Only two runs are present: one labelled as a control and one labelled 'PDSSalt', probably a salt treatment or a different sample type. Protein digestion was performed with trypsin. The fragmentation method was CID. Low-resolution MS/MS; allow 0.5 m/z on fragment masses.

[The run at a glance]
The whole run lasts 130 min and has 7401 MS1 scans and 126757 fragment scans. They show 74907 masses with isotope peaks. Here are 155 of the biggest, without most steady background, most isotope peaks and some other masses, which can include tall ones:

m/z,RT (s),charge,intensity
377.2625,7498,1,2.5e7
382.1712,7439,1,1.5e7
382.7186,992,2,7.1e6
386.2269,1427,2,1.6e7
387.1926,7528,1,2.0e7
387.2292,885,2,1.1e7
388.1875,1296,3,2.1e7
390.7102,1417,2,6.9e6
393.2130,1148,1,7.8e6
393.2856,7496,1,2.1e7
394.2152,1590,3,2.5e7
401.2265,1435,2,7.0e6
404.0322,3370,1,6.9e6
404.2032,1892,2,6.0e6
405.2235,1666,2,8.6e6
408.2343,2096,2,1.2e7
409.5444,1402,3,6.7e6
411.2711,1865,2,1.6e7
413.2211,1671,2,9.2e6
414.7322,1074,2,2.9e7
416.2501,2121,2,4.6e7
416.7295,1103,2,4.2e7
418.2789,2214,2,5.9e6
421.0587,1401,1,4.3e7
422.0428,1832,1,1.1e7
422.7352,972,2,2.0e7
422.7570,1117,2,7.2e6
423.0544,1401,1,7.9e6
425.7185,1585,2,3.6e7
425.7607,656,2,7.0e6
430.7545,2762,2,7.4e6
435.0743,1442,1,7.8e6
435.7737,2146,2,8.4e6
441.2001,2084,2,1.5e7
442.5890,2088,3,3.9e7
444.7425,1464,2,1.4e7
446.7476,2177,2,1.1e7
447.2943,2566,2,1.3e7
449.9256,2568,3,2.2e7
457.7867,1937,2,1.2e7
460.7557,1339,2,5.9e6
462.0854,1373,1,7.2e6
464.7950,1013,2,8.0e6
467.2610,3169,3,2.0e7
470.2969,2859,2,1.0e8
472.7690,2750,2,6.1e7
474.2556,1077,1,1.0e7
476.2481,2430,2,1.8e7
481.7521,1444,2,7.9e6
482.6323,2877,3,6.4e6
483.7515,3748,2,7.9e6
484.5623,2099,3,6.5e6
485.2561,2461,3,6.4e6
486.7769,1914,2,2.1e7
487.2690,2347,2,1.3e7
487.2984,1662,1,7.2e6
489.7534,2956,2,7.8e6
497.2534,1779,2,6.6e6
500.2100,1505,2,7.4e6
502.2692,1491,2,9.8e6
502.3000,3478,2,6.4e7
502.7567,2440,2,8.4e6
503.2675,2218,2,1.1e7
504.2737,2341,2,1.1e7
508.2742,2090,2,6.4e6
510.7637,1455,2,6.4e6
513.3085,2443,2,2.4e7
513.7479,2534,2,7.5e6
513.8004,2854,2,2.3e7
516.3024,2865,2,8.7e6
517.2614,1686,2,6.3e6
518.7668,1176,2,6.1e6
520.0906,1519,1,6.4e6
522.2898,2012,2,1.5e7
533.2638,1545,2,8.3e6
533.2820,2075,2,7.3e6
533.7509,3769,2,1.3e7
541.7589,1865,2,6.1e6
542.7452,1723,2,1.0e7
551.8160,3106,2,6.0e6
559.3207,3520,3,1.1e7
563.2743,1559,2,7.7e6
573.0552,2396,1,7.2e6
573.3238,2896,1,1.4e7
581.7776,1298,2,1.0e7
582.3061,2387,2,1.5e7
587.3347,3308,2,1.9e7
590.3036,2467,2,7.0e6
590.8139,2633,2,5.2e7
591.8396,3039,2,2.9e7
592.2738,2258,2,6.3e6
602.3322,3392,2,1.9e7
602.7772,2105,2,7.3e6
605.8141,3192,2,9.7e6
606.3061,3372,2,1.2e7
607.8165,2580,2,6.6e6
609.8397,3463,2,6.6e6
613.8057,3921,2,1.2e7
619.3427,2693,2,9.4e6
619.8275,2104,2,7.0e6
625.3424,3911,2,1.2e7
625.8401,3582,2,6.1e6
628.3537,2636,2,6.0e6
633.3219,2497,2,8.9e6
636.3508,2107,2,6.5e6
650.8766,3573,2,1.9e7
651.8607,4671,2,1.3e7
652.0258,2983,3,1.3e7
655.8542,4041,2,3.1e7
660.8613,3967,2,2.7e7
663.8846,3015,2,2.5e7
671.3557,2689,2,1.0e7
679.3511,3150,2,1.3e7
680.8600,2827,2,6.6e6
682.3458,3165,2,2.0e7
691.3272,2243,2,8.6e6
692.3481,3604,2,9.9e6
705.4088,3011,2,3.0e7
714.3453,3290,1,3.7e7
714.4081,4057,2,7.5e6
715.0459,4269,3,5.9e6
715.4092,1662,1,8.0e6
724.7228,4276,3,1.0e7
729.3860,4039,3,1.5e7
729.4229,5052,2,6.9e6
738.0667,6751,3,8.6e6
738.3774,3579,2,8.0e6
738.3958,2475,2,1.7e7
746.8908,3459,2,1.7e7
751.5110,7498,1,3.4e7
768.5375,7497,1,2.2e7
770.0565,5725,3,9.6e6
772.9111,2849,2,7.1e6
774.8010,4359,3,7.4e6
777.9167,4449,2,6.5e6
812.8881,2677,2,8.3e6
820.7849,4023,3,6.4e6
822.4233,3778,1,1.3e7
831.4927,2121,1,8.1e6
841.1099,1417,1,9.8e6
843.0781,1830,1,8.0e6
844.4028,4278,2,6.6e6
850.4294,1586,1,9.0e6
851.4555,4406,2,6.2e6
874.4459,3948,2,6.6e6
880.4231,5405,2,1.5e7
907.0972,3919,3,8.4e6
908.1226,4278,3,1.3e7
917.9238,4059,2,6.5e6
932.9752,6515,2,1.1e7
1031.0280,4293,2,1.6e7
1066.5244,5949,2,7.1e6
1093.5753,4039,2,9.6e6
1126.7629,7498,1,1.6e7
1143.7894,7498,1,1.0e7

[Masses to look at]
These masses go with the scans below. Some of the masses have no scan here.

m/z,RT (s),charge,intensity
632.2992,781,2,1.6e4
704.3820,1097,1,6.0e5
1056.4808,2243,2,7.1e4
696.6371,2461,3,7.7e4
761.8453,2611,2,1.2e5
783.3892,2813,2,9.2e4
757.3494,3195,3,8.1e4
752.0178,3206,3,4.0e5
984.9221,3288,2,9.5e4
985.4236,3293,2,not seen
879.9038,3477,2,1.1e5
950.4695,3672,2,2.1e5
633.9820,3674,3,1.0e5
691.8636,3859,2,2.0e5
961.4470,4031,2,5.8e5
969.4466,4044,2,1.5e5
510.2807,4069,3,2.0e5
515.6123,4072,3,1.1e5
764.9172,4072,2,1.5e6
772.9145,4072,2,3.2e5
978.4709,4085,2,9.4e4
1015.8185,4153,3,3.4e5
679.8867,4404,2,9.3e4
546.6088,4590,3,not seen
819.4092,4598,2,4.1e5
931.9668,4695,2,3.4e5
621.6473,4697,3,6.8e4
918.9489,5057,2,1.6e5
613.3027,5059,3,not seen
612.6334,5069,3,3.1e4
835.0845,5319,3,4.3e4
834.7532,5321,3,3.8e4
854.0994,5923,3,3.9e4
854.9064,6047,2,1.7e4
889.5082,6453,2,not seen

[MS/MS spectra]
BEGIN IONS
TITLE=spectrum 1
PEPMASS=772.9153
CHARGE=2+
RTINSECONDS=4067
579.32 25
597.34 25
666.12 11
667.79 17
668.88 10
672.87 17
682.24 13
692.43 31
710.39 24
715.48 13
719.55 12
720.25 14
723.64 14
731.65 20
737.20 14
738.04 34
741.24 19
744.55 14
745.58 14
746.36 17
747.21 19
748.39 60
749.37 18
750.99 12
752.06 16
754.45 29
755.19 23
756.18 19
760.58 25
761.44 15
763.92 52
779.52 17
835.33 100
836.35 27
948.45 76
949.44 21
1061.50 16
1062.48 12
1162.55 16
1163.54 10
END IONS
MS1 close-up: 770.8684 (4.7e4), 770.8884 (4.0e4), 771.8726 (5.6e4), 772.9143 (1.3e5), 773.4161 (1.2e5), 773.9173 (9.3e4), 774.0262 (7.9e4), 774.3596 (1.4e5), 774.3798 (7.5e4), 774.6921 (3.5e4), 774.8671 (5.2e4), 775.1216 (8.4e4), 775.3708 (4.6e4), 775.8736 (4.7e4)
Top hit: PTLATILSPEVM[Oxidation]EK, probability 0.90
Annotation: 835.33 -> y7, 948.45 -> y8, 748.39 -> y6, 763.92 -> parent-H2O(2+), 692.43 -> b7-H2O, 836.35 -> y7 13C, 579.32 -> b6-H2O, 597.34 -> b6, 710.39 -> b7, 949.44 -> y8 13C, 749.37 -> y6 13C, 779.52 -> b8-H2O, 1162.55 -> y10, 1061.50 -> y9, 1062.48 -> y9 13C, 1163.54 -> y10 13C

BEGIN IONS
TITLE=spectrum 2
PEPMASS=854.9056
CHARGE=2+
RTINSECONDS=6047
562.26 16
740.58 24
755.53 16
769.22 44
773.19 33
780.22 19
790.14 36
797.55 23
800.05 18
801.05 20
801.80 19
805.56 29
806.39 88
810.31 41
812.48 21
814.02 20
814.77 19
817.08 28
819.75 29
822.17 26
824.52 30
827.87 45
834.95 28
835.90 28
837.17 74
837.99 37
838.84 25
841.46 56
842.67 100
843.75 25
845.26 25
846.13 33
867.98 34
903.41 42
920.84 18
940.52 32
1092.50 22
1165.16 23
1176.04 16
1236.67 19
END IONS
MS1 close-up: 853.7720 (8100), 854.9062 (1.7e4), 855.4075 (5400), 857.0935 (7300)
Top hit: DLDEADMIFEELLR, probability 0.50; or another sequence or form, probability 0.50
Annotation: 806.39 -> y6, 903.41 -> b8, 790.14 -> b7, 846.13 -> parent-H2O(2+), 797.55 -> y13(2+), 1236.67 -> y10

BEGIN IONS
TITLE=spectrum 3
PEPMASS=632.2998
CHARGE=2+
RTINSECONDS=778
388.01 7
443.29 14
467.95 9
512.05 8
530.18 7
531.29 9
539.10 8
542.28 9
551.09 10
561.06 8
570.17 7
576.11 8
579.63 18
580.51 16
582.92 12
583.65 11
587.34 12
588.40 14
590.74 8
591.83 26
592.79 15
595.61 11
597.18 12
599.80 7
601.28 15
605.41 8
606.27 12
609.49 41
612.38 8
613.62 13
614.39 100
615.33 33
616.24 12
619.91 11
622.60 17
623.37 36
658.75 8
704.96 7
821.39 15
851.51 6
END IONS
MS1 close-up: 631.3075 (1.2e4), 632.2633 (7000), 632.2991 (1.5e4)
Top hit: ADGAQSGTSSQVR, probability 0.99
Annotation: 623.37 -> parent-H2O(2+), 821.39 -> y8, 443.29 -> b5, 587.34 -> b7, 530.18 -> b6, 570.17 -> b7-NH3

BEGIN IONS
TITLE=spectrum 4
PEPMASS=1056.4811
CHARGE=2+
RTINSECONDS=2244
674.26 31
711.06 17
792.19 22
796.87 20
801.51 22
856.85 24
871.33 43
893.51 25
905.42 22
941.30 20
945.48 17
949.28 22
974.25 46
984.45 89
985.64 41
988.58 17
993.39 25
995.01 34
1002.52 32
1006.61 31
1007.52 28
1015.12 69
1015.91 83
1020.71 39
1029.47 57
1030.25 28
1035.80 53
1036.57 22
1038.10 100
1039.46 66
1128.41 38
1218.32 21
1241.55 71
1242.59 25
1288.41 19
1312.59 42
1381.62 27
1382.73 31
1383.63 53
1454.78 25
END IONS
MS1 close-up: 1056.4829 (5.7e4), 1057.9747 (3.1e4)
Top hit: VEDGEGAAAAADAPAAAAGGEGQR, probability 0.90
Annotation: 984.45 -> y11, 1241.55 -> y14, 1383.63 -> y16, 871.33 -> b10, 1312.59 -> y15, 985.64 -> y11 13C, 1128.41 -> b13, 674.26 -> y7, 1242.59 -> y14 13C, 1454.78 -> y17, 856.85 -> y20(2+), 792.19 -> y19(2+)

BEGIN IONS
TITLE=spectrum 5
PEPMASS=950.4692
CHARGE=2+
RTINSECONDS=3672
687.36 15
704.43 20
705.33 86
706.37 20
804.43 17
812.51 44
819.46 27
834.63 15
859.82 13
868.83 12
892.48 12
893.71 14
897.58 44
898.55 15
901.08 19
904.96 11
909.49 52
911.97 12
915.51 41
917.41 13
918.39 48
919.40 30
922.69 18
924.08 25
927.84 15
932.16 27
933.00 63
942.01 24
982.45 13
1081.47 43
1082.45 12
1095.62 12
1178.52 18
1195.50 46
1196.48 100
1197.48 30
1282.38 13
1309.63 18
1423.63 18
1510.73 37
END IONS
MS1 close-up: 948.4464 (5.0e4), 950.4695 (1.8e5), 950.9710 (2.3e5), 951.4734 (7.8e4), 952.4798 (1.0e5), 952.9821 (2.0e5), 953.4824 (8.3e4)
Top hit: LYISNLDYNVSNEDIK, probability 0.99
Annotation: 1196.48 -> y10, 705.33 -> y6, 918.39 -> y8, 1195.50 -> b10, 812.51 -> y14(2+), 1081.47 -> y9, 1510.73 -> y13, 1197.48 -> y10 13C, 919.40 -> y8 13C, 819.46 -> b7, 706.37 -> y6 13C, 704.43 -> b6, 1309.63 -> y11, 1178.52 -> b10-NH3 or y10-H2O, 1423.63 -> y12, 804.43 -> y7, 687.36 -> b6-NH3 or y6-H2O, 982.45 -> b8, 1082.45 -> y9 13C

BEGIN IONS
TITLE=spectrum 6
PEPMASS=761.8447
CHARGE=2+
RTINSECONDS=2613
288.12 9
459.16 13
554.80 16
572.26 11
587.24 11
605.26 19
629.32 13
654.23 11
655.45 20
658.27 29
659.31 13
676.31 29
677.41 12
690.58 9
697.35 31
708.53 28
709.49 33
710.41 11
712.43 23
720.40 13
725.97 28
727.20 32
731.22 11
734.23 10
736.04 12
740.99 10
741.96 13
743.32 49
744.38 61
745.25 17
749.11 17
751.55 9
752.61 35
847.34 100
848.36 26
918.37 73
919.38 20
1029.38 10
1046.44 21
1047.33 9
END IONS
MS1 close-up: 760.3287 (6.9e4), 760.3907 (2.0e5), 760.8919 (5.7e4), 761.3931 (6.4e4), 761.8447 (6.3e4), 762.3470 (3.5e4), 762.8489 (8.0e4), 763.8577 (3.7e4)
Top hit: ESFLQAPAC[Carbamidomethyl]DEAGK, probability 0.90
Annotation: 847.34 -> y8, 918.37 -> y9, 752.61 -> parent-H2O(2+), 697.35 -> y13(2+), 658.27 -> b6-H2O, 676.31 -> b6, 848.36 -> y8 13C, 1046.44 -> y10, 919.38 -> y9 13C, 605.26 -> b5, 459.16 -> b4-H2O, 677.41 -> b6 13C, 587.24 -> b5-H2O, 1029.38 -> y10-NH3, 1047.33 -> y10 13C

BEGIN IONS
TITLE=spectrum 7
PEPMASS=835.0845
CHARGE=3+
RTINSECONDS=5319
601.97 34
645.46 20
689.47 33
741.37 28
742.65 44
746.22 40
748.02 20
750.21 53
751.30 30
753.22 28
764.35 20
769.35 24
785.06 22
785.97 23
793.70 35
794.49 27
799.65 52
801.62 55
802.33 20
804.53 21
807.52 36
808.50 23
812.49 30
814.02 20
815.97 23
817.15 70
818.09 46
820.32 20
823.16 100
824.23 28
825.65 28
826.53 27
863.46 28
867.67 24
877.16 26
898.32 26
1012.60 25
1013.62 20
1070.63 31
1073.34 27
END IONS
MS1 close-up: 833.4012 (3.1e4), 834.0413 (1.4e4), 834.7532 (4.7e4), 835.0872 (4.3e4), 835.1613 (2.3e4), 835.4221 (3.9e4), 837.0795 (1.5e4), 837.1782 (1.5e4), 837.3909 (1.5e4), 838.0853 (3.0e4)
Top hit: DLLSNLNSNLESPEIIWNSSTR at M+1, probability 0.45; or another sequence or form, probability 0.55
Annotation: 750.21 -> y6, 601.97 -> y10(2+), 1070.63 -> b19(2+), 751.30 -> y6 13C, 863.46 -> y7, 877.16 -> b16(2+), 645.46 -> y11(2+), 820.32 -> b15(2+), 764.35 -> b14(2+)

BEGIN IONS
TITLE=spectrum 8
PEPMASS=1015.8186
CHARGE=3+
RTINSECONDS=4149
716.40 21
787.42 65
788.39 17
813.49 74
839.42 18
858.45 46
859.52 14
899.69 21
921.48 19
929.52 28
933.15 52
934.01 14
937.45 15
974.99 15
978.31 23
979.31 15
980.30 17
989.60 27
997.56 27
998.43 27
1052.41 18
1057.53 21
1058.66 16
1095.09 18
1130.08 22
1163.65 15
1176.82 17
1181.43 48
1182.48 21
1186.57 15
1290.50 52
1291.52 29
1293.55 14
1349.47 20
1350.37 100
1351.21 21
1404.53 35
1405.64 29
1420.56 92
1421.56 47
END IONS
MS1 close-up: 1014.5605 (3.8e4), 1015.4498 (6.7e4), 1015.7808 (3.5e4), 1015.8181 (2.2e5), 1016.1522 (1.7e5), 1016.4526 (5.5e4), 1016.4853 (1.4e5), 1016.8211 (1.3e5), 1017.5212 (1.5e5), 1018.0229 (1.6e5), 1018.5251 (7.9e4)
Top hit: VNEFGFGGEDEPAAPQTLEGAAAAQQIEAK, probability 0.90
Annotation: 1350.37 -> b27(2+), 1420.56 -> b14, 813.49 -> y16(2+), 787.42 -> y7, 933.15 -> y19(2+), 1181.43 -> b11, 1421.56 -> b14 13C, 858.45 -> y8, 929.52 -> y9, 997.56 -> y20(2+), 1130.08 -> b23(2+), 1057.53 -> y11, 716.40 -> y6, 1182.48 -> b11 13C, 1349.47 -> b13, 921.48 -> b18-H2O(2+), 1052.41 -> b10, 788.39 -> y7 13C, 1176.82 -> y24(2+), 1058.66 -> y11 13C, 1186.57 -> y12, 937.45 -> b9, 1293.55 -> b26(2+), 859.52 -> y8 13C

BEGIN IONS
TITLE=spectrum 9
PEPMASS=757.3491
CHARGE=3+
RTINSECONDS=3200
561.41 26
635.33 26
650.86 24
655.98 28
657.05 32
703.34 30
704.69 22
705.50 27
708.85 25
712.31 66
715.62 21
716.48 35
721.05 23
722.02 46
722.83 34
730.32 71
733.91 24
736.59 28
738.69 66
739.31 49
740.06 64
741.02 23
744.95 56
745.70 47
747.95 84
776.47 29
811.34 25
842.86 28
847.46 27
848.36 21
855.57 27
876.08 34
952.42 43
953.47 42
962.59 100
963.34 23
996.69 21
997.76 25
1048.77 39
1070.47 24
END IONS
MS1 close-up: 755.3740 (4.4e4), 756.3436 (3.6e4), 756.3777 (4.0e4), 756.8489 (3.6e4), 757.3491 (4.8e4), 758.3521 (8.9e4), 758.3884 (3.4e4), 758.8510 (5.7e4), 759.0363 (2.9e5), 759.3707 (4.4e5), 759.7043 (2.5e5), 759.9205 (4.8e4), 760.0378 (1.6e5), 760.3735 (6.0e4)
Top hit: ADRDESSPYAAM[Oxidation]LASQDVATR, probability 0.90
Annotation: 962.59 -> b18(2+), 747.95 -> b14(2+), 712.31 -> b13(2+), 1048.77 -> b20(2+), 776.47 -> y7, 842.86 -> y16(2+), 655.98 -> b12(2+), 855.57 -> b16(2+), 847.46 -> y8, 561.41 -> y5, 733.91 -> y20(3+)

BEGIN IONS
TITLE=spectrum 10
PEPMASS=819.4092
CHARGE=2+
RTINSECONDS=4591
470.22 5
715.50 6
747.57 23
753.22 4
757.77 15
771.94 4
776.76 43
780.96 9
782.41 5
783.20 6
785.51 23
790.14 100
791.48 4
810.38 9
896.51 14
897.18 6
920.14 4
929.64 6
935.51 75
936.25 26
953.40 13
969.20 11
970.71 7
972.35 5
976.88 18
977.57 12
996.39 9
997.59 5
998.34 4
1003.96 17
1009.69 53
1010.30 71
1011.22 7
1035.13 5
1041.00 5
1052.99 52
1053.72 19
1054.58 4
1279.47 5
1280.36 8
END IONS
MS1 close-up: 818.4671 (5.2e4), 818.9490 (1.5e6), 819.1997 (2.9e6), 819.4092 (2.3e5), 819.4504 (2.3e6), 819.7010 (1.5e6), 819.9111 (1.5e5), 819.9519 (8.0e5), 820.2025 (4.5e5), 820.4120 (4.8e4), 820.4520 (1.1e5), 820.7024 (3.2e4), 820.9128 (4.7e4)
Top hit: NITDTINSFASDALR, probability 0.60; or another sequence or form, probability 0.40
Annotation: 810.38 -> parent-H2O(2+), 1279.47 -> b12

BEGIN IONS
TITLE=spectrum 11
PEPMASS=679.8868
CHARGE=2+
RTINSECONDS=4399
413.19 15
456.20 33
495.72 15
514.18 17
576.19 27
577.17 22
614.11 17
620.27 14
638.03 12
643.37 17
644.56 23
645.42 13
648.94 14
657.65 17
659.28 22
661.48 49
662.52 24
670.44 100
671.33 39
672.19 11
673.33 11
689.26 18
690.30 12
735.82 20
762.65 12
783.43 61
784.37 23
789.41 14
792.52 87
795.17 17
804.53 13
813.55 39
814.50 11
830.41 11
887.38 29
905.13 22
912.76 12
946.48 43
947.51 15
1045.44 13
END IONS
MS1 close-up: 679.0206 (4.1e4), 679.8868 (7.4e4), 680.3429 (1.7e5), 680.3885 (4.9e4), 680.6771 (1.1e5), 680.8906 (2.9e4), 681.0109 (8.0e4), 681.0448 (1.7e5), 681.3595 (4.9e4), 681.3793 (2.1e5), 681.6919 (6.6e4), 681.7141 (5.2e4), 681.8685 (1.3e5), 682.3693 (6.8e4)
Top hit: LGELYLPLVDAR, probability 0.85; or another sequence or form, probability 0.15
Annotation: 670.44 -> y6, 783.43 -> y7, 946.48 -> y8, 576.19 -> b5, 784.37 -> y7 13C, 689.26 -> b6, 947.51 -> y8 13C, 413.19 -> b4

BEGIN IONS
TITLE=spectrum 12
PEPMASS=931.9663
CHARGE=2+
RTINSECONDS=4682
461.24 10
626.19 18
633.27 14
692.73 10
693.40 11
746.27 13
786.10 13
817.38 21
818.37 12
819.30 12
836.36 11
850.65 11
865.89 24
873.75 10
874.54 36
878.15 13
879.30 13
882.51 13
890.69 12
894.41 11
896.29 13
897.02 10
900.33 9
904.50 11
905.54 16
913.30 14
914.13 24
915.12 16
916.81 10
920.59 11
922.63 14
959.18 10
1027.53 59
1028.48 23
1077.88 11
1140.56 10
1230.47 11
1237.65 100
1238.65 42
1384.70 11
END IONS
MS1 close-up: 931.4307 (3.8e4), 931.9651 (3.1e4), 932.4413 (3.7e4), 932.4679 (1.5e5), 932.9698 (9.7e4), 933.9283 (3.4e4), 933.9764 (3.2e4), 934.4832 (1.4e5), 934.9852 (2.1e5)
Top hit: EYADFPLPIALAENSGR, probability 0.99
Annotation: 1237.65 -> y12, 1027.53 -> y10, 1238.65 -> y12 13C, 817.38 -> y8, 626.19 -> b5, 633.27 -> y6, 786.10 -> y15(2+), 746.27 -> y7, 1230.47 -> b11, 836.36 -> b7, 1384.70 -> y13, 1140.56 -> y11

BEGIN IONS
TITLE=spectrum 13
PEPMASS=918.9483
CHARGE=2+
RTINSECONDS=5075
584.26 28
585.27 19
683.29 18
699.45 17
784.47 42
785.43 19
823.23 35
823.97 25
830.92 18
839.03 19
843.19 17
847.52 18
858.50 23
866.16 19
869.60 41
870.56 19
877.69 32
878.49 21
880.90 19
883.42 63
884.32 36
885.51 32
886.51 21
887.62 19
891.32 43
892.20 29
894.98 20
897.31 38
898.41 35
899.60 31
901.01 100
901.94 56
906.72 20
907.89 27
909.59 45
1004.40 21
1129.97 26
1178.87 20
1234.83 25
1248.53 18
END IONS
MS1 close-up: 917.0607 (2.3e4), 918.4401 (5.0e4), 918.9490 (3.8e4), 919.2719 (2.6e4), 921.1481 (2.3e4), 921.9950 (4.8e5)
Top hit: LVDMETSYLTVDFFR at M+1, probability 0.80; or another sequence or form, probability 0.20
Annotation: 909.59 -> parent-H2O(2+), 784.47 -> y6, 897.31 -> y7, 584.26 -> y4, 785.43 -> y6 13C, 1248.53 -> y10, 683.29 -> y5

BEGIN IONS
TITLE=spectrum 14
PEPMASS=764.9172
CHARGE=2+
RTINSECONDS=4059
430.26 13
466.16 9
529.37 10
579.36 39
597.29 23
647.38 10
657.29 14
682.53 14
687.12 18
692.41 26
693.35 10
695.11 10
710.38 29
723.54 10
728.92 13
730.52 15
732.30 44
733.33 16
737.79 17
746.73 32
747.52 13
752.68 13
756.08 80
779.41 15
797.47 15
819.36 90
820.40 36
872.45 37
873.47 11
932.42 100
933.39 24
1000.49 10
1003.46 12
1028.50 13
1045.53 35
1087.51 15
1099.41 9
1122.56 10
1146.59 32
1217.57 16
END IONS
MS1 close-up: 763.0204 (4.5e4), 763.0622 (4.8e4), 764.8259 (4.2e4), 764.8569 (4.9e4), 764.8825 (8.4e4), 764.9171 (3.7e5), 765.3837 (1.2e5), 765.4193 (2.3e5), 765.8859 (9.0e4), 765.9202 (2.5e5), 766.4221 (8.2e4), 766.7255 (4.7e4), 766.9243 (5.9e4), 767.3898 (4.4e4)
Compared with scan 1, the neutral mass is about 16.00 Da lighter. Shared peaks include scan 1's b6 and b7. Moved by the same mass: scan 1's y6 to 732.30, y7 to 819.36, y8 to 932.42, y9 to 1045.53, y10 to 1146.59.
Top hit: PTLATILSPEVMEK, probability 0.99
Annotation: 932.42 -> y8, 819.36 -> y7, 756.08 -> parent-H2O(2+), 732.30 -> y6, 579.36 -> b6-H2O, 820.40 -> y7 13C, 1045.53 -> y9, 1146.59 -> y10, 710.38 -> b7, 692.41 -> b7-H2O, 933.39 -> y8 13C, 597.29 -> b6, 1217.57 -> y11, 733.33 -> y6 13C, 779.41 -> b8-H2O, 797.47 -> b8, 1028.50 -> y9-NH3, 693.35 -> b7-H2O 13C, 1122.56 -> b11, 466.16 -> b5-H2O

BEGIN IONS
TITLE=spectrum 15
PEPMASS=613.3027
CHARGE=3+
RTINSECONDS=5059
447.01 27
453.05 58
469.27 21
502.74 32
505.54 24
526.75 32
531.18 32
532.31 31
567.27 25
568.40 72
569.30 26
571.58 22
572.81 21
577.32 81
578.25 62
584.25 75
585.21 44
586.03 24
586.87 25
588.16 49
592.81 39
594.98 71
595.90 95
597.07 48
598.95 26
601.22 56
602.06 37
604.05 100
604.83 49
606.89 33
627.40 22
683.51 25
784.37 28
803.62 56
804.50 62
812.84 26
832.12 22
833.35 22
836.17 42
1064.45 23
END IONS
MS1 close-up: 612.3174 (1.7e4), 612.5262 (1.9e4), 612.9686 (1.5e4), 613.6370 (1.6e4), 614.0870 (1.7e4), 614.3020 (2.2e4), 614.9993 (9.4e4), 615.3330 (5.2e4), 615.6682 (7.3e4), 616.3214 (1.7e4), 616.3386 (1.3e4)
Top hit: LVDMETSYLTVDFFR at M+2, probability 0.99
Annotation: 577.32 -> b10(2+), 584.25 -> y4, 568.40 -> b10-H2O(2+), 588.16 -> b5, 606.89 -> parent-H2O(3+), 531.18 -> y8(2+), 526.75 -> b9(2+), 784.37 -> y6, 812.84 -> y13(2+), 683.51 -> y5, 567.27 -> y4-NH3, 469.27 -> y3

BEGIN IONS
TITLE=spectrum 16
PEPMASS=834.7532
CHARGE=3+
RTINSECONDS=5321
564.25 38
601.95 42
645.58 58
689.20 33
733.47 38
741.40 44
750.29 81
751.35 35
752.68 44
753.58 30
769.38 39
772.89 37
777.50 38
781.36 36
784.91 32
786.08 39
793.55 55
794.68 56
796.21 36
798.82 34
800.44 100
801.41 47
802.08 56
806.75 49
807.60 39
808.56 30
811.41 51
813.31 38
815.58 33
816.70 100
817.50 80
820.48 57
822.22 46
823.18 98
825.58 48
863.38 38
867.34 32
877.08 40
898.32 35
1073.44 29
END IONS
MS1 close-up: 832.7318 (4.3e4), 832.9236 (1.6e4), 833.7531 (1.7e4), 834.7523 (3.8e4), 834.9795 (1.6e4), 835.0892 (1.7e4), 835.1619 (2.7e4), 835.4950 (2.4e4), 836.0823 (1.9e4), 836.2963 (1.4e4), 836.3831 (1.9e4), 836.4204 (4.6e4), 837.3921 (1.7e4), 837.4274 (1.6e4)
Top hit: DLLSNLNSNLESPEIIWNSSTR, probability 0.90
Annotation: 750.29 -> y6, 645.58 -> y11(2+), 820.48 -> b15(2+), 877.08 -> b16(2+), 564.25 -> y5, 863.38 -> y7, 751.35 -> y6 13C

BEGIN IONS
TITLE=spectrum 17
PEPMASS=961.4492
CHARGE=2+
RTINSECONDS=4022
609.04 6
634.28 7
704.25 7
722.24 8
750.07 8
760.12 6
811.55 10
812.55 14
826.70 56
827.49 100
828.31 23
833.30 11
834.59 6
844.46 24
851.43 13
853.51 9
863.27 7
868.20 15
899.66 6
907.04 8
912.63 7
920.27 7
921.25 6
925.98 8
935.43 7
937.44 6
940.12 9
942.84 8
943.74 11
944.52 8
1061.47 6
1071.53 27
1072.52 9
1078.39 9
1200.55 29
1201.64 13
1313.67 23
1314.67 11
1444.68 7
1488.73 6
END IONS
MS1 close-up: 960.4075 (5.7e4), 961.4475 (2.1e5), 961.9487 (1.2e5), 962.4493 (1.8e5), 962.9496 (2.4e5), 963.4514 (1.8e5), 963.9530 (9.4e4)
Top hit: TDC[Carbamidomethyl]TMLEINPLAETADK, probability 0.99
Annotation: 1200.55 -> y11, 1071.53 -> y10, 844.46 -> y8, 1313.67 -> y12, 851.43 -> b7, 1201.64 -> y11 13C, 833.30 -> b7-H2O, 1314.67 -> y12 13C, 1072.52 -> y10 13C, 1078.39 -> b9, 853.51 -> y15(2+), 722.24 -> b6, 704.25 -> b6-H2O, 1444.68 -> y13, 634.28 -> y6, 1061.47 -> b9-NH3, 1488.73 -> b13, 609.04 -> b5

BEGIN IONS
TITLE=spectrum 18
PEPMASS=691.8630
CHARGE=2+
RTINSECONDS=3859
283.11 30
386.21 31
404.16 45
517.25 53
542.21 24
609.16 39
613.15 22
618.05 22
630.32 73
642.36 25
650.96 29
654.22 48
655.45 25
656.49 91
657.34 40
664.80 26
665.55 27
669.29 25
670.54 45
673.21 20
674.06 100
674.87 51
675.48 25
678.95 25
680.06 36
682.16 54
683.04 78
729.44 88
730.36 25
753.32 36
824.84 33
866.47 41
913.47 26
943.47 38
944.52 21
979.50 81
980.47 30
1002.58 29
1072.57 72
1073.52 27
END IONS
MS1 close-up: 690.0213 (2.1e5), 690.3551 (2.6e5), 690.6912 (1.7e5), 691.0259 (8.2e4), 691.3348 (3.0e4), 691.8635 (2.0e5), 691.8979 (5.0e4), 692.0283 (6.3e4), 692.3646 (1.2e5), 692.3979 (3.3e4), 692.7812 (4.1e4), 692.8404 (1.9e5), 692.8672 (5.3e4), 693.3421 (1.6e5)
Top hit: YFEDVVLLEQK, probability 0.99
Annotation: 729.44 -> y6, 979.50 -> b8, 683.04 -> parent-H2O(2+), 630.32 -> y5, 1072.57 -> y9, 517.25 -> y4, 654.22 -> b5, 404.16 -> y3, 866.47 -> b7, 943.47 -> y8, 753.32 -> b6, 283.11 -> a2, 980.47 -> b8 13C, 1073.52 -> y9 13C, 730.36 -> y6 13C, 944.52 -> y8 13C

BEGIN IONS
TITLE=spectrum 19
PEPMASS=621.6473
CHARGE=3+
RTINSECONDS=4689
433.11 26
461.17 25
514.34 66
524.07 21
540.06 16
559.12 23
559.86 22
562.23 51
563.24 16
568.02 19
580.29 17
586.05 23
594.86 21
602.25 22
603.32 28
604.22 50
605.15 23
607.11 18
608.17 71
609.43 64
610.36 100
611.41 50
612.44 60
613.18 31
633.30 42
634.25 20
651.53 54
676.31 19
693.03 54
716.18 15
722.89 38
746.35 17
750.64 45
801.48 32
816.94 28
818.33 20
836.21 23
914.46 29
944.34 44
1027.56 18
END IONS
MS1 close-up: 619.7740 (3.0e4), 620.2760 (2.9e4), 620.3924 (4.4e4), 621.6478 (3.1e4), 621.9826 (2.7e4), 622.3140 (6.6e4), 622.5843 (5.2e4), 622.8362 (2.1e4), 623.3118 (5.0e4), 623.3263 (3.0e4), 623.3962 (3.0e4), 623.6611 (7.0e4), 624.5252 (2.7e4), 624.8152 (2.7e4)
Same neutral mass as scan 12, in a different charge state and at about the same time. Shared peaks include that scan's b7, y6, y7 and y10.
Top hit: EYADFPLPIALAENSGR, probability 0.99
Annotation: 514.34 -> y10(2+), 693.03 -> y13(2+), 651.53 -> b12(2+), 562.23 -> y5, 750.64 -> y14(2+), 633.30 -> y6, 433.11 -> y4, 559.12 -> b10(2+), 836.21 -> b7, 524.07 -> b9(2+), 634.25 -> y6 13C, 818.33 -> b7-H2O, 1027.56 -> y10, 746.35 -> y7, 563.24 -> y5 13C, 716.18 -> b13(2+)

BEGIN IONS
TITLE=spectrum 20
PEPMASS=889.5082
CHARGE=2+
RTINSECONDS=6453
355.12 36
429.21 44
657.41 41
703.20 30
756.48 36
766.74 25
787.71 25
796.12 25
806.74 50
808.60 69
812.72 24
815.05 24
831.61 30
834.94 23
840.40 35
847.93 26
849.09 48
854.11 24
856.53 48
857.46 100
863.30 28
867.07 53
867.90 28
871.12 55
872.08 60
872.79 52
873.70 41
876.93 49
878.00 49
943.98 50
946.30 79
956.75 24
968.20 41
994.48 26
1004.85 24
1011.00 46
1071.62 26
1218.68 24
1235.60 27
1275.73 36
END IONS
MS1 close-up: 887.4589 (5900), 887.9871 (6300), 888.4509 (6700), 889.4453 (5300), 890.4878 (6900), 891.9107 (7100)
Top hit: LELFGFDSLVNILGLK, probability 0.90
Annotation: 657.41 -> y6, 1275.73 -> y12, 756.48 -> y7, 1235.60 -> b11, 994.48 -> a9, 1071.62 -> y10, 956.75 -> y9, 1218.68 -> y11

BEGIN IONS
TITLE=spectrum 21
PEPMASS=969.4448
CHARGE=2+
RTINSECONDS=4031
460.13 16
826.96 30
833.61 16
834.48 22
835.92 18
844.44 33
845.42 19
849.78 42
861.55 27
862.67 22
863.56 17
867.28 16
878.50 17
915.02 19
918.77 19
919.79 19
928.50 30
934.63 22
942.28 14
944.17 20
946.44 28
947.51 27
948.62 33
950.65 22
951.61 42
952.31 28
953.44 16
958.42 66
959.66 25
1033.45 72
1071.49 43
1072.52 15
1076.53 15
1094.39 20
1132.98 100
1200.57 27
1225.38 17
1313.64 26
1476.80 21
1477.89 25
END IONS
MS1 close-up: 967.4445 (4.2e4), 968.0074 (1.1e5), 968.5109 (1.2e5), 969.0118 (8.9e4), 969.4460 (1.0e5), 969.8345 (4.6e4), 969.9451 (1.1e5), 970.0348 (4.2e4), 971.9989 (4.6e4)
Against scan 17, this peptide measures about 15.99 Da heavier. Shared peaks include scan 17's y8, y10, y11 and y12. Moved by the same mass, divided by the ion's charge: that scan's b7 to 867.28, b9 to 1094.39, y15(2+) to 861.55.
Top hit: TDC[Carbamidomethyl]TM[Oxidation]LEINPLAETADK, probability 0.90
Annotation: 958.42 -> y9, 1071.49 -> y10, 844.44 -> y8, 952.31 -> a8, 861.55 -> y15(2+), 1200.57 -> y11, 1313.64 -> y12, 1094.39 -> b9, 845.42 -> y8 13C, 918.77 -> y16(2+), 460.13 -> b4-H2O, 867.28 -> b7, 1072.52 -> y10 13C

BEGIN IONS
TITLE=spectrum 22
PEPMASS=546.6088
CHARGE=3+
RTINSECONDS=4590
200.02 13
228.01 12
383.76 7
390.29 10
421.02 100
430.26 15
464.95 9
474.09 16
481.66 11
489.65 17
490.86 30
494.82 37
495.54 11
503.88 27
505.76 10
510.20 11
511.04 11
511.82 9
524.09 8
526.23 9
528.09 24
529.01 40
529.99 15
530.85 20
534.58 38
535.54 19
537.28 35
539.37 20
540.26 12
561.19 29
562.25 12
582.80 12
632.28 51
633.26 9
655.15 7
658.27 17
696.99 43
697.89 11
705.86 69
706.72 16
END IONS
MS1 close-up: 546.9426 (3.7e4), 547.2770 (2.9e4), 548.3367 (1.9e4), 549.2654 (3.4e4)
Top hit: NITDTINSFASDALR, probability 0.99
Annotation: 421.02 -> b8-H2O(2+), 705.86 -> y13(2+), 632.28 -> y6, 494.82 -> b9-H2O(2+), 490.86 -> y9(2+), 561.19 -> y5, 503.88 -> b9(2+), 528.09 -> b5-NH3, 539.37 -> b10(2+), 658.27 -> b6, 474.09 -> y4, 430.26 -> b8(2+), 200.02 -> a2, 562.25 -> y5 13C, 228.01 -> b2, 582.80 -> b11(2+), 390.29 -> y7(2+), 633.26 -> y6 13C, 655.15 -> y12(2+)

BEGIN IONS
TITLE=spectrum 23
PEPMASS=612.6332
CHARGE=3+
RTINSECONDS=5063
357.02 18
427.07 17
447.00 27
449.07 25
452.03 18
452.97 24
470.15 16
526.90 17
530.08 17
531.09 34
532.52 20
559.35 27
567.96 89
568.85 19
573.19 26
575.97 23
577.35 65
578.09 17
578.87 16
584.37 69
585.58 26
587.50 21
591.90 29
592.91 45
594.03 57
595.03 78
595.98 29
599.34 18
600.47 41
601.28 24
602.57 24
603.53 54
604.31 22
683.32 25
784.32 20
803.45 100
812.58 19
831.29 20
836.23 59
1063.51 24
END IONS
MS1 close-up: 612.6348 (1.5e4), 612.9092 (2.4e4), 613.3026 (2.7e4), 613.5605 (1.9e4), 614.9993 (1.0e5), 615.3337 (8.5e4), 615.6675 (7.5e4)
Top hit: LVDMETSYLTVDFFR, probability 0.90
Annotation: 584.37 -> y4, 577.35 -> b10(2+), 531.09 -> y8(2+), 683.32 -> y5, 449.07 -> y7(2+), 784.32 -> y6, 831.29 -> b14(2+), 812.58 -> y13(2+), 526.90 -> b9(2+), 470.15 -> b8(2+)

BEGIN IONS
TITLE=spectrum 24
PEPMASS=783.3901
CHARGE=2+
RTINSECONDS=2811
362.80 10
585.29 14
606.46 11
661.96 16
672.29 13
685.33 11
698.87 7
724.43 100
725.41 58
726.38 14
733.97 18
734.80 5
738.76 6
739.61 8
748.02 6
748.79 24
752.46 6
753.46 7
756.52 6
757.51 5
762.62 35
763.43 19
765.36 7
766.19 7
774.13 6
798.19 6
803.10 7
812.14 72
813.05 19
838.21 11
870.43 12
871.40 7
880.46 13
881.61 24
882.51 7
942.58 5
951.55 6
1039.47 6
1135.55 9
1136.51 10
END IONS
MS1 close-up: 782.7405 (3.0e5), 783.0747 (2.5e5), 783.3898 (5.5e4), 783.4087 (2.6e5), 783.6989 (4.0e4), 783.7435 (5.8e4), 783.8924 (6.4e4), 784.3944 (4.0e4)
Top hit: DQPAVLGAEPGMQPR, probability 0.90
Annotation: 724.43 -> a8, 881.61 -> b9, 661.96 -> y13(2+), 685.33 -> y6, 606.46 -> b6-H2O, 1136.51 -> y11-H2O, 882.51 -> b9 13C, 752.46 -> b8, 942.58 -> y9

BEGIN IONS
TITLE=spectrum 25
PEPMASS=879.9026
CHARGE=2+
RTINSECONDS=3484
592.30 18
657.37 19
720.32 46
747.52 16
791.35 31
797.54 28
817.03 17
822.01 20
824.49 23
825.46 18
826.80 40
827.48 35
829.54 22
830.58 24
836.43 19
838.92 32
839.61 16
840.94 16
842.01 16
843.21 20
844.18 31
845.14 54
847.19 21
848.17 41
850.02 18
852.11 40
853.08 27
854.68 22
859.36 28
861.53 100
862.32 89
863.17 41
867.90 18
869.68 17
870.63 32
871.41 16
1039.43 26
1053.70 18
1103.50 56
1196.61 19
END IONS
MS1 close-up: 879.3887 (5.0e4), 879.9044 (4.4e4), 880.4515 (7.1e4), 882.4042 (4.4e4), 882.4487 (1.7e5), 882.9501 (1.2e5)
Top hit: ADAASFYELAGAC[Carbamidomethyl]STPK, probability 0.90
Annotation: 720.32 -> y7, 870.63 -> parent-H2O(2+), 791.35 -> y8, 1039.43 -> b10, 1196.61 -> y11, 592.30 -> y5

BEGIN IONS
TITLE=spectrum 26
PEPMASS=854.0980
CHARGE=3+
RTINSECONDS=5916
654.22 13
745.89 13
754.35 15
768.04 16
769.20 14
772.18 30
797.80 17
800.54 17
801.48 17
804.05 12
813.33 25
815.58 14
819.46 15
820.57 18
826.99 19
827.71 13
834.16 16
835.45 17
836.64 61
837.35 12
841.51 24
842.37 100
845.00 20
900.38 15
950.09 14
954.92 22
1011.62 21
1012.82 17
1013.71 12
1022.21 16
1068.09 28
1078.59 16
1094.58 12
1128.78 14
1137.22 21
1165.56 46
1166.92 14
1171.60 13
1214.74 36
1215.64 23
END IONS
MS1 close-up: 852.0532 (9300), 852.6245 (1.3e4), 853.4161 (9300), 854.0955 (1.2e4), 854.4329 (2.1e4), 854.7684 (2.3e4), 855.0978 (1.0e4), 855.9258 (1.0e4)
Top hit: GFEALTEIQNLLDDTGNQELALR, probability 0.60; or another sequence or form, probability 0.40
Annotation: 1137.22 -> b21(2+), 1078.59 -> y19(2+), 1022.21 -> y18(2+), 900.38 -> y8

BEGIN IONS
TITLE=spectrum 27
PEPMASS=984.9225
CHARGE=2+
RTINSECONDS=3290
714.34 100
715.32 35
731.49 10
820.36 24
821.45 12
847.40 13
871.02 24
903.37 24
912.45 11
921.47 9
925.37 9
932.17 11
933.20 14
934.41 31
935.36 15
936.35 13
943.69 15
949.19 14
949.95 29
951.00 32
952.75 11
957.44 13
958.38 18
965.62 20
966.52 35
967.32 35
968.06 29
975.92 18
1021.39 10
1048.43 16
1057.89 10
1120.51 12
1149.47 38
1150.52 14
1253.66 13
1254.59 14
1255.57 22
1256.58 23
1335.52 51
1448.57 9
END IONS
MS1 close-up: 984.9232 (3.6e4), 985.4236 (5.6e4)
Top hit: VEYELWTNSNDEC[Carbamidomethyl]GPR, probability 0.99
Annotation: 1335.52 -> y11, 1149.47 -> y10, 934.41 -> y8, 820.36 -> b6, 871.02 -> y14(2+), 903.37 -> b7-H2O, 975.92 -> parent-H2O(2+), 1048.43 -> y9, 935.36 -> y8 13C, 1150.52 -> y10 13C, 847.40 -> y7, 821.45 -> b6 13C, 921.47 -> b7, 1448.57 -> y12

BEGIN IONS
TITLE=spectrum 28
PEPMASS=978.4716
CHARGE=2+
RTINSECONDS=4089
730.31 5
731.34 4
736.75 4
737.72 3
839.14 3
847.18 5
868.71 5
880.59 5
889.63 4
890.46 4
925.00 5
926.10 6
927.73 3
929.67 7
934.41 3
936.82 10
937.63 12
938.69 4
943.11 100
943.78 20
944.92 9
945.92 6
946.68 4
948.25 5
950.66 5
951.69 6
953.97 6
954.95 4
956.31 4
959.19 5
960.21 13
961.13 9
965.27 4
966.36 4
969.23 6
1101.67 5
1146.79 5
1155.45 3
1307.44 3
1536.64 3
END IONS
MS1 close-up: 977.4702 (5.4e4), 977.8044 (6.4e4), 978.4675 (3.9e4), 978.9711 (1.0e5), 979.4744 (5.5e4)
Top hit: unidentified

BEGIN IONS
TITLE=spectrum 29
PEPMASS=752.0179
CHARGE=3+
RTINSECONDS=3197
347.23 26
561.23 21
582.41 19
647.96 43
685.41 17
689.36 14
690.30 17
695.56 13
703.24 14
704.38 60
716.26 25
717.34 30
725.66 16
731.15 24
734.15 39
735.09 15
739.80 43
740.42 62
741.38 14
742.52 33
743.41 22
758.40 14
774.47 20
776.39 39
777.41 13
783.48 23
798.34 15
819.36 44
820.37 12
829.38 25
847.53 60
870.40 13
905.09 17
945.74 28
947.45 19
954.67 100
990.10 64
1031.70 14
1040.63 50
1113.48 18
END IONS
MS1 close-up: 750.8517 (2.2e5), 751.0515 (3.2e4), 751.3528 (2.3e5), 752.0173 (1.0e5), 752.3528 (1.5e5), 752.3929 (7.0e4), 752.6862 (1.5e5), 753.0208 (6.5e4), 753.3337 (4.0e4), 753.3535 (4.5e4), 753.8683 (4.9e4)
Against scan 9, the neutral mass is about 15.99 Da lighter. Recurring here: scan 9's y5 and y7. Shifted by that mass, divided by the ion's charge: scan 9's b12(2+) to 647.96, b13(2+) to 704.38, b14(2+) to 739.80, b18(2+) to 954.67, b20(2+) to 1040.63.
Top hit: ADRDESSPYAAMLASQDVATR, probability 0.99
Annotation: 954.67 -> b18(2+), 990.10 -> b19(2+), 847.53 -> y8 or b16(2+), 704.38 -> b13(2+), 1040.63 -> b20(2+), 647.96 -> b12(2+), 739.80 -> b14(2+), 776.39 -> y7, 347.23 -> y3, 829.38 -> y8-H2O, 783.48 -> b15(2+), 561.23 -> y5, 774.47 -> b15-H2O(2+), 947.45 -> y18-H2O(2+), 905.09 -> b17(2+), 758.40 -> y7-H2O, 689.36 -> y6, 1031.70 -> b20-H2O(2+), 695.56 -> b13-H2O(2+), 777.41 -> y7 13C

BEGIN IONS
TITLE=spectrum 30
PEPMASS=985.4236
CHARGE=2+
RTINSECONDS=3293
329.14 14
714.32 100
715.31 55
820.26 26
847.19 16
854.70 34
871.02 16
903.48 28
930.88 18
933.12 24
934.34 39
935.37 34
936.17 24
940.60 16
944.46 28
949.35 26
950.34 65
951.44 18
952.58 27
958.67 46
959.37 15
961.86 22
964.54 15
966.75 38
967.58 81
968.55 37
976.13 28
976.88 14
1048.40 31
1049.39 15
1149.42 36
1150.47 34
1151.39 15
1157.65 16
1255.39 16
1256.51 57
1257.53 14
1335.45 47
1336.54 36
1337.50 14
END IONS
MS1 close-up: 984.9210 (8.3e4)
Top hit: VEYELWTNSNDEC[Carbamidomethyl]GPR at M+1, probability 0.99
Annotation: 1335.45 -> y11, 934.34 -> y8, 1149.42 -> y10, 1336.54 -> y11 13C, 1048.40 -> y9, 903.48 -> b7-H2O, 976.13 -> parent-H2O(2+), 820.26 -> b6, 847.19 -> y7, 871.02 -> y14(2+), 1049.39 -> y9 13C, 329.14 -> y3

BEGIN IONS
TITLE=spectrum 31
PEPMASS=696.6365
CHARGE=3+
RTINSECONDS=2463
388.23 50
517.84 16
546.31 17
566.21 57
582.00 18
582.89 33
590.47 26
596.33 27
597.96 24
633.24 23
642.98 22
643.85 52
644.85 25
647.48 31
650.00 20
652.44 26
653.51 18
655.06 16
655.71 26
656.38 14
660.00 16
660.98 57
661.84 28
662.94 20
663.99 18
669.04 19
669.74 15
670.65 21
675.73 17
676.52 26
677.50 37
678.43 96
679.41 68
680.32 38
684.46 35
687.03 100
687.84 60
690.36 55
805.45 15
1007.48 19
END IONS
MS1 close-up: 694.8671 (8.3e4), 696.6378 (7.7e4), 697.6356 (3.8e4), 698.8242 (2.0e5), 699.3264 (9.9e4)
Top hit: unassigned

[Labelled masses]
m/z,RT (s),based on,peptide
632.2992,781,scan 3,ADGAQSGTSSQVR
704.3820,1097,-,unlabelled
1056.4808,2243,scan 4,VEDGEGAAAAADAPAAAAGGEGQR
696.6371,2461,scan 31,unlabelled
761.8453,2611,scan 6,ESFLQAPAC[Carbamidomethyl]DEAGK
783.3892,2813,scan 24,DQPAVLGAEPGMQPR
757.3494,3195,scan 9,ADRDESSPYAAM[Oxidation]LASQDVATR
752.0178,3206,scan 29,ADRDESSPYAAMLASQDVATR
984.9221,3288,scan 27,VEYELWTNSNDEC[Carbamidomethyl]GPR
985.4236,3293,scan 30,VEYELWTNSNDEC[Carbamidomethyl]GPR at M+1
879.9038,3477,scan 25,ADAASFYELAGAC[Carbamidomethyl]STPK
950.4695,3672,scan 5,LYISNLDYNVSNEDIK
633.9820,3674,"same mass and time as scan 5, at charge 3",LYISNLDYNVSNEDIK
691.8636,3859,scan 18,YFEDVVLLEQK
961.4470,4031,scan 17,TDC[Carbamidomethyl]TMLEINPLAETADK
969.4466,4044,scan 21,TDC[Carbamidomethyl]TM[Oxidation]LEINPLAETADK
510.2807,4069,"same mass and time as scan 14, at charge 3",PTLATILSPEVMEK
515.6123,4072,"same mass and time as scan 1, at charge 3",PTLATILSPEVM[Oxidation]EK
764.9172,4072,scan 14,PTLATILSPEVMEK
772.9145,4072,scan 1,PTLATILSPEVM[Oxidation]EK
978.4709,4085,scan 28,unlabelled
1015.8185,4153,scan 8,VNEFGFGGEDEPAAPQTLEGAAAAQQIEAK
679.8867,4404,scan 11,LGELYLPLVDAR
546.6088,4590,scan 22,NITDTINSFASDALR
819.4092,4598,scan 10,NITDTINSFASDALR (uncertain)
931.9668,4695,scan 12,EYADFPLPIALAENSGR
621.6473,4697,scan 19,EYADFPLPIALAENSGR
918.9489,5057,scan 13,LVDMETSYLTVDFFR at M+1 (uncertain)
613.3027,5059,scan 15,LVDMETSYLTVDFFR at M+2
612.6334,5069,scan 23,LVDMETSYLTVDFFR
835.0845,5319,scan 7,DLLSNLNSNLESPEIIWNSSTR at M+1 (only a guess)
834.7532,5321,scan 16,DLLSNLNSNLESPEIIWNSSTR
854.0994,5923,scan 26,GFEALTEIQNLLDDTGNQELALR (uncertain)
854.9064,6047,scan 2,DLDEADMIFEELLR (uncertain)
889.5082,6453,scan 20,LELFGFDSLVNILGLK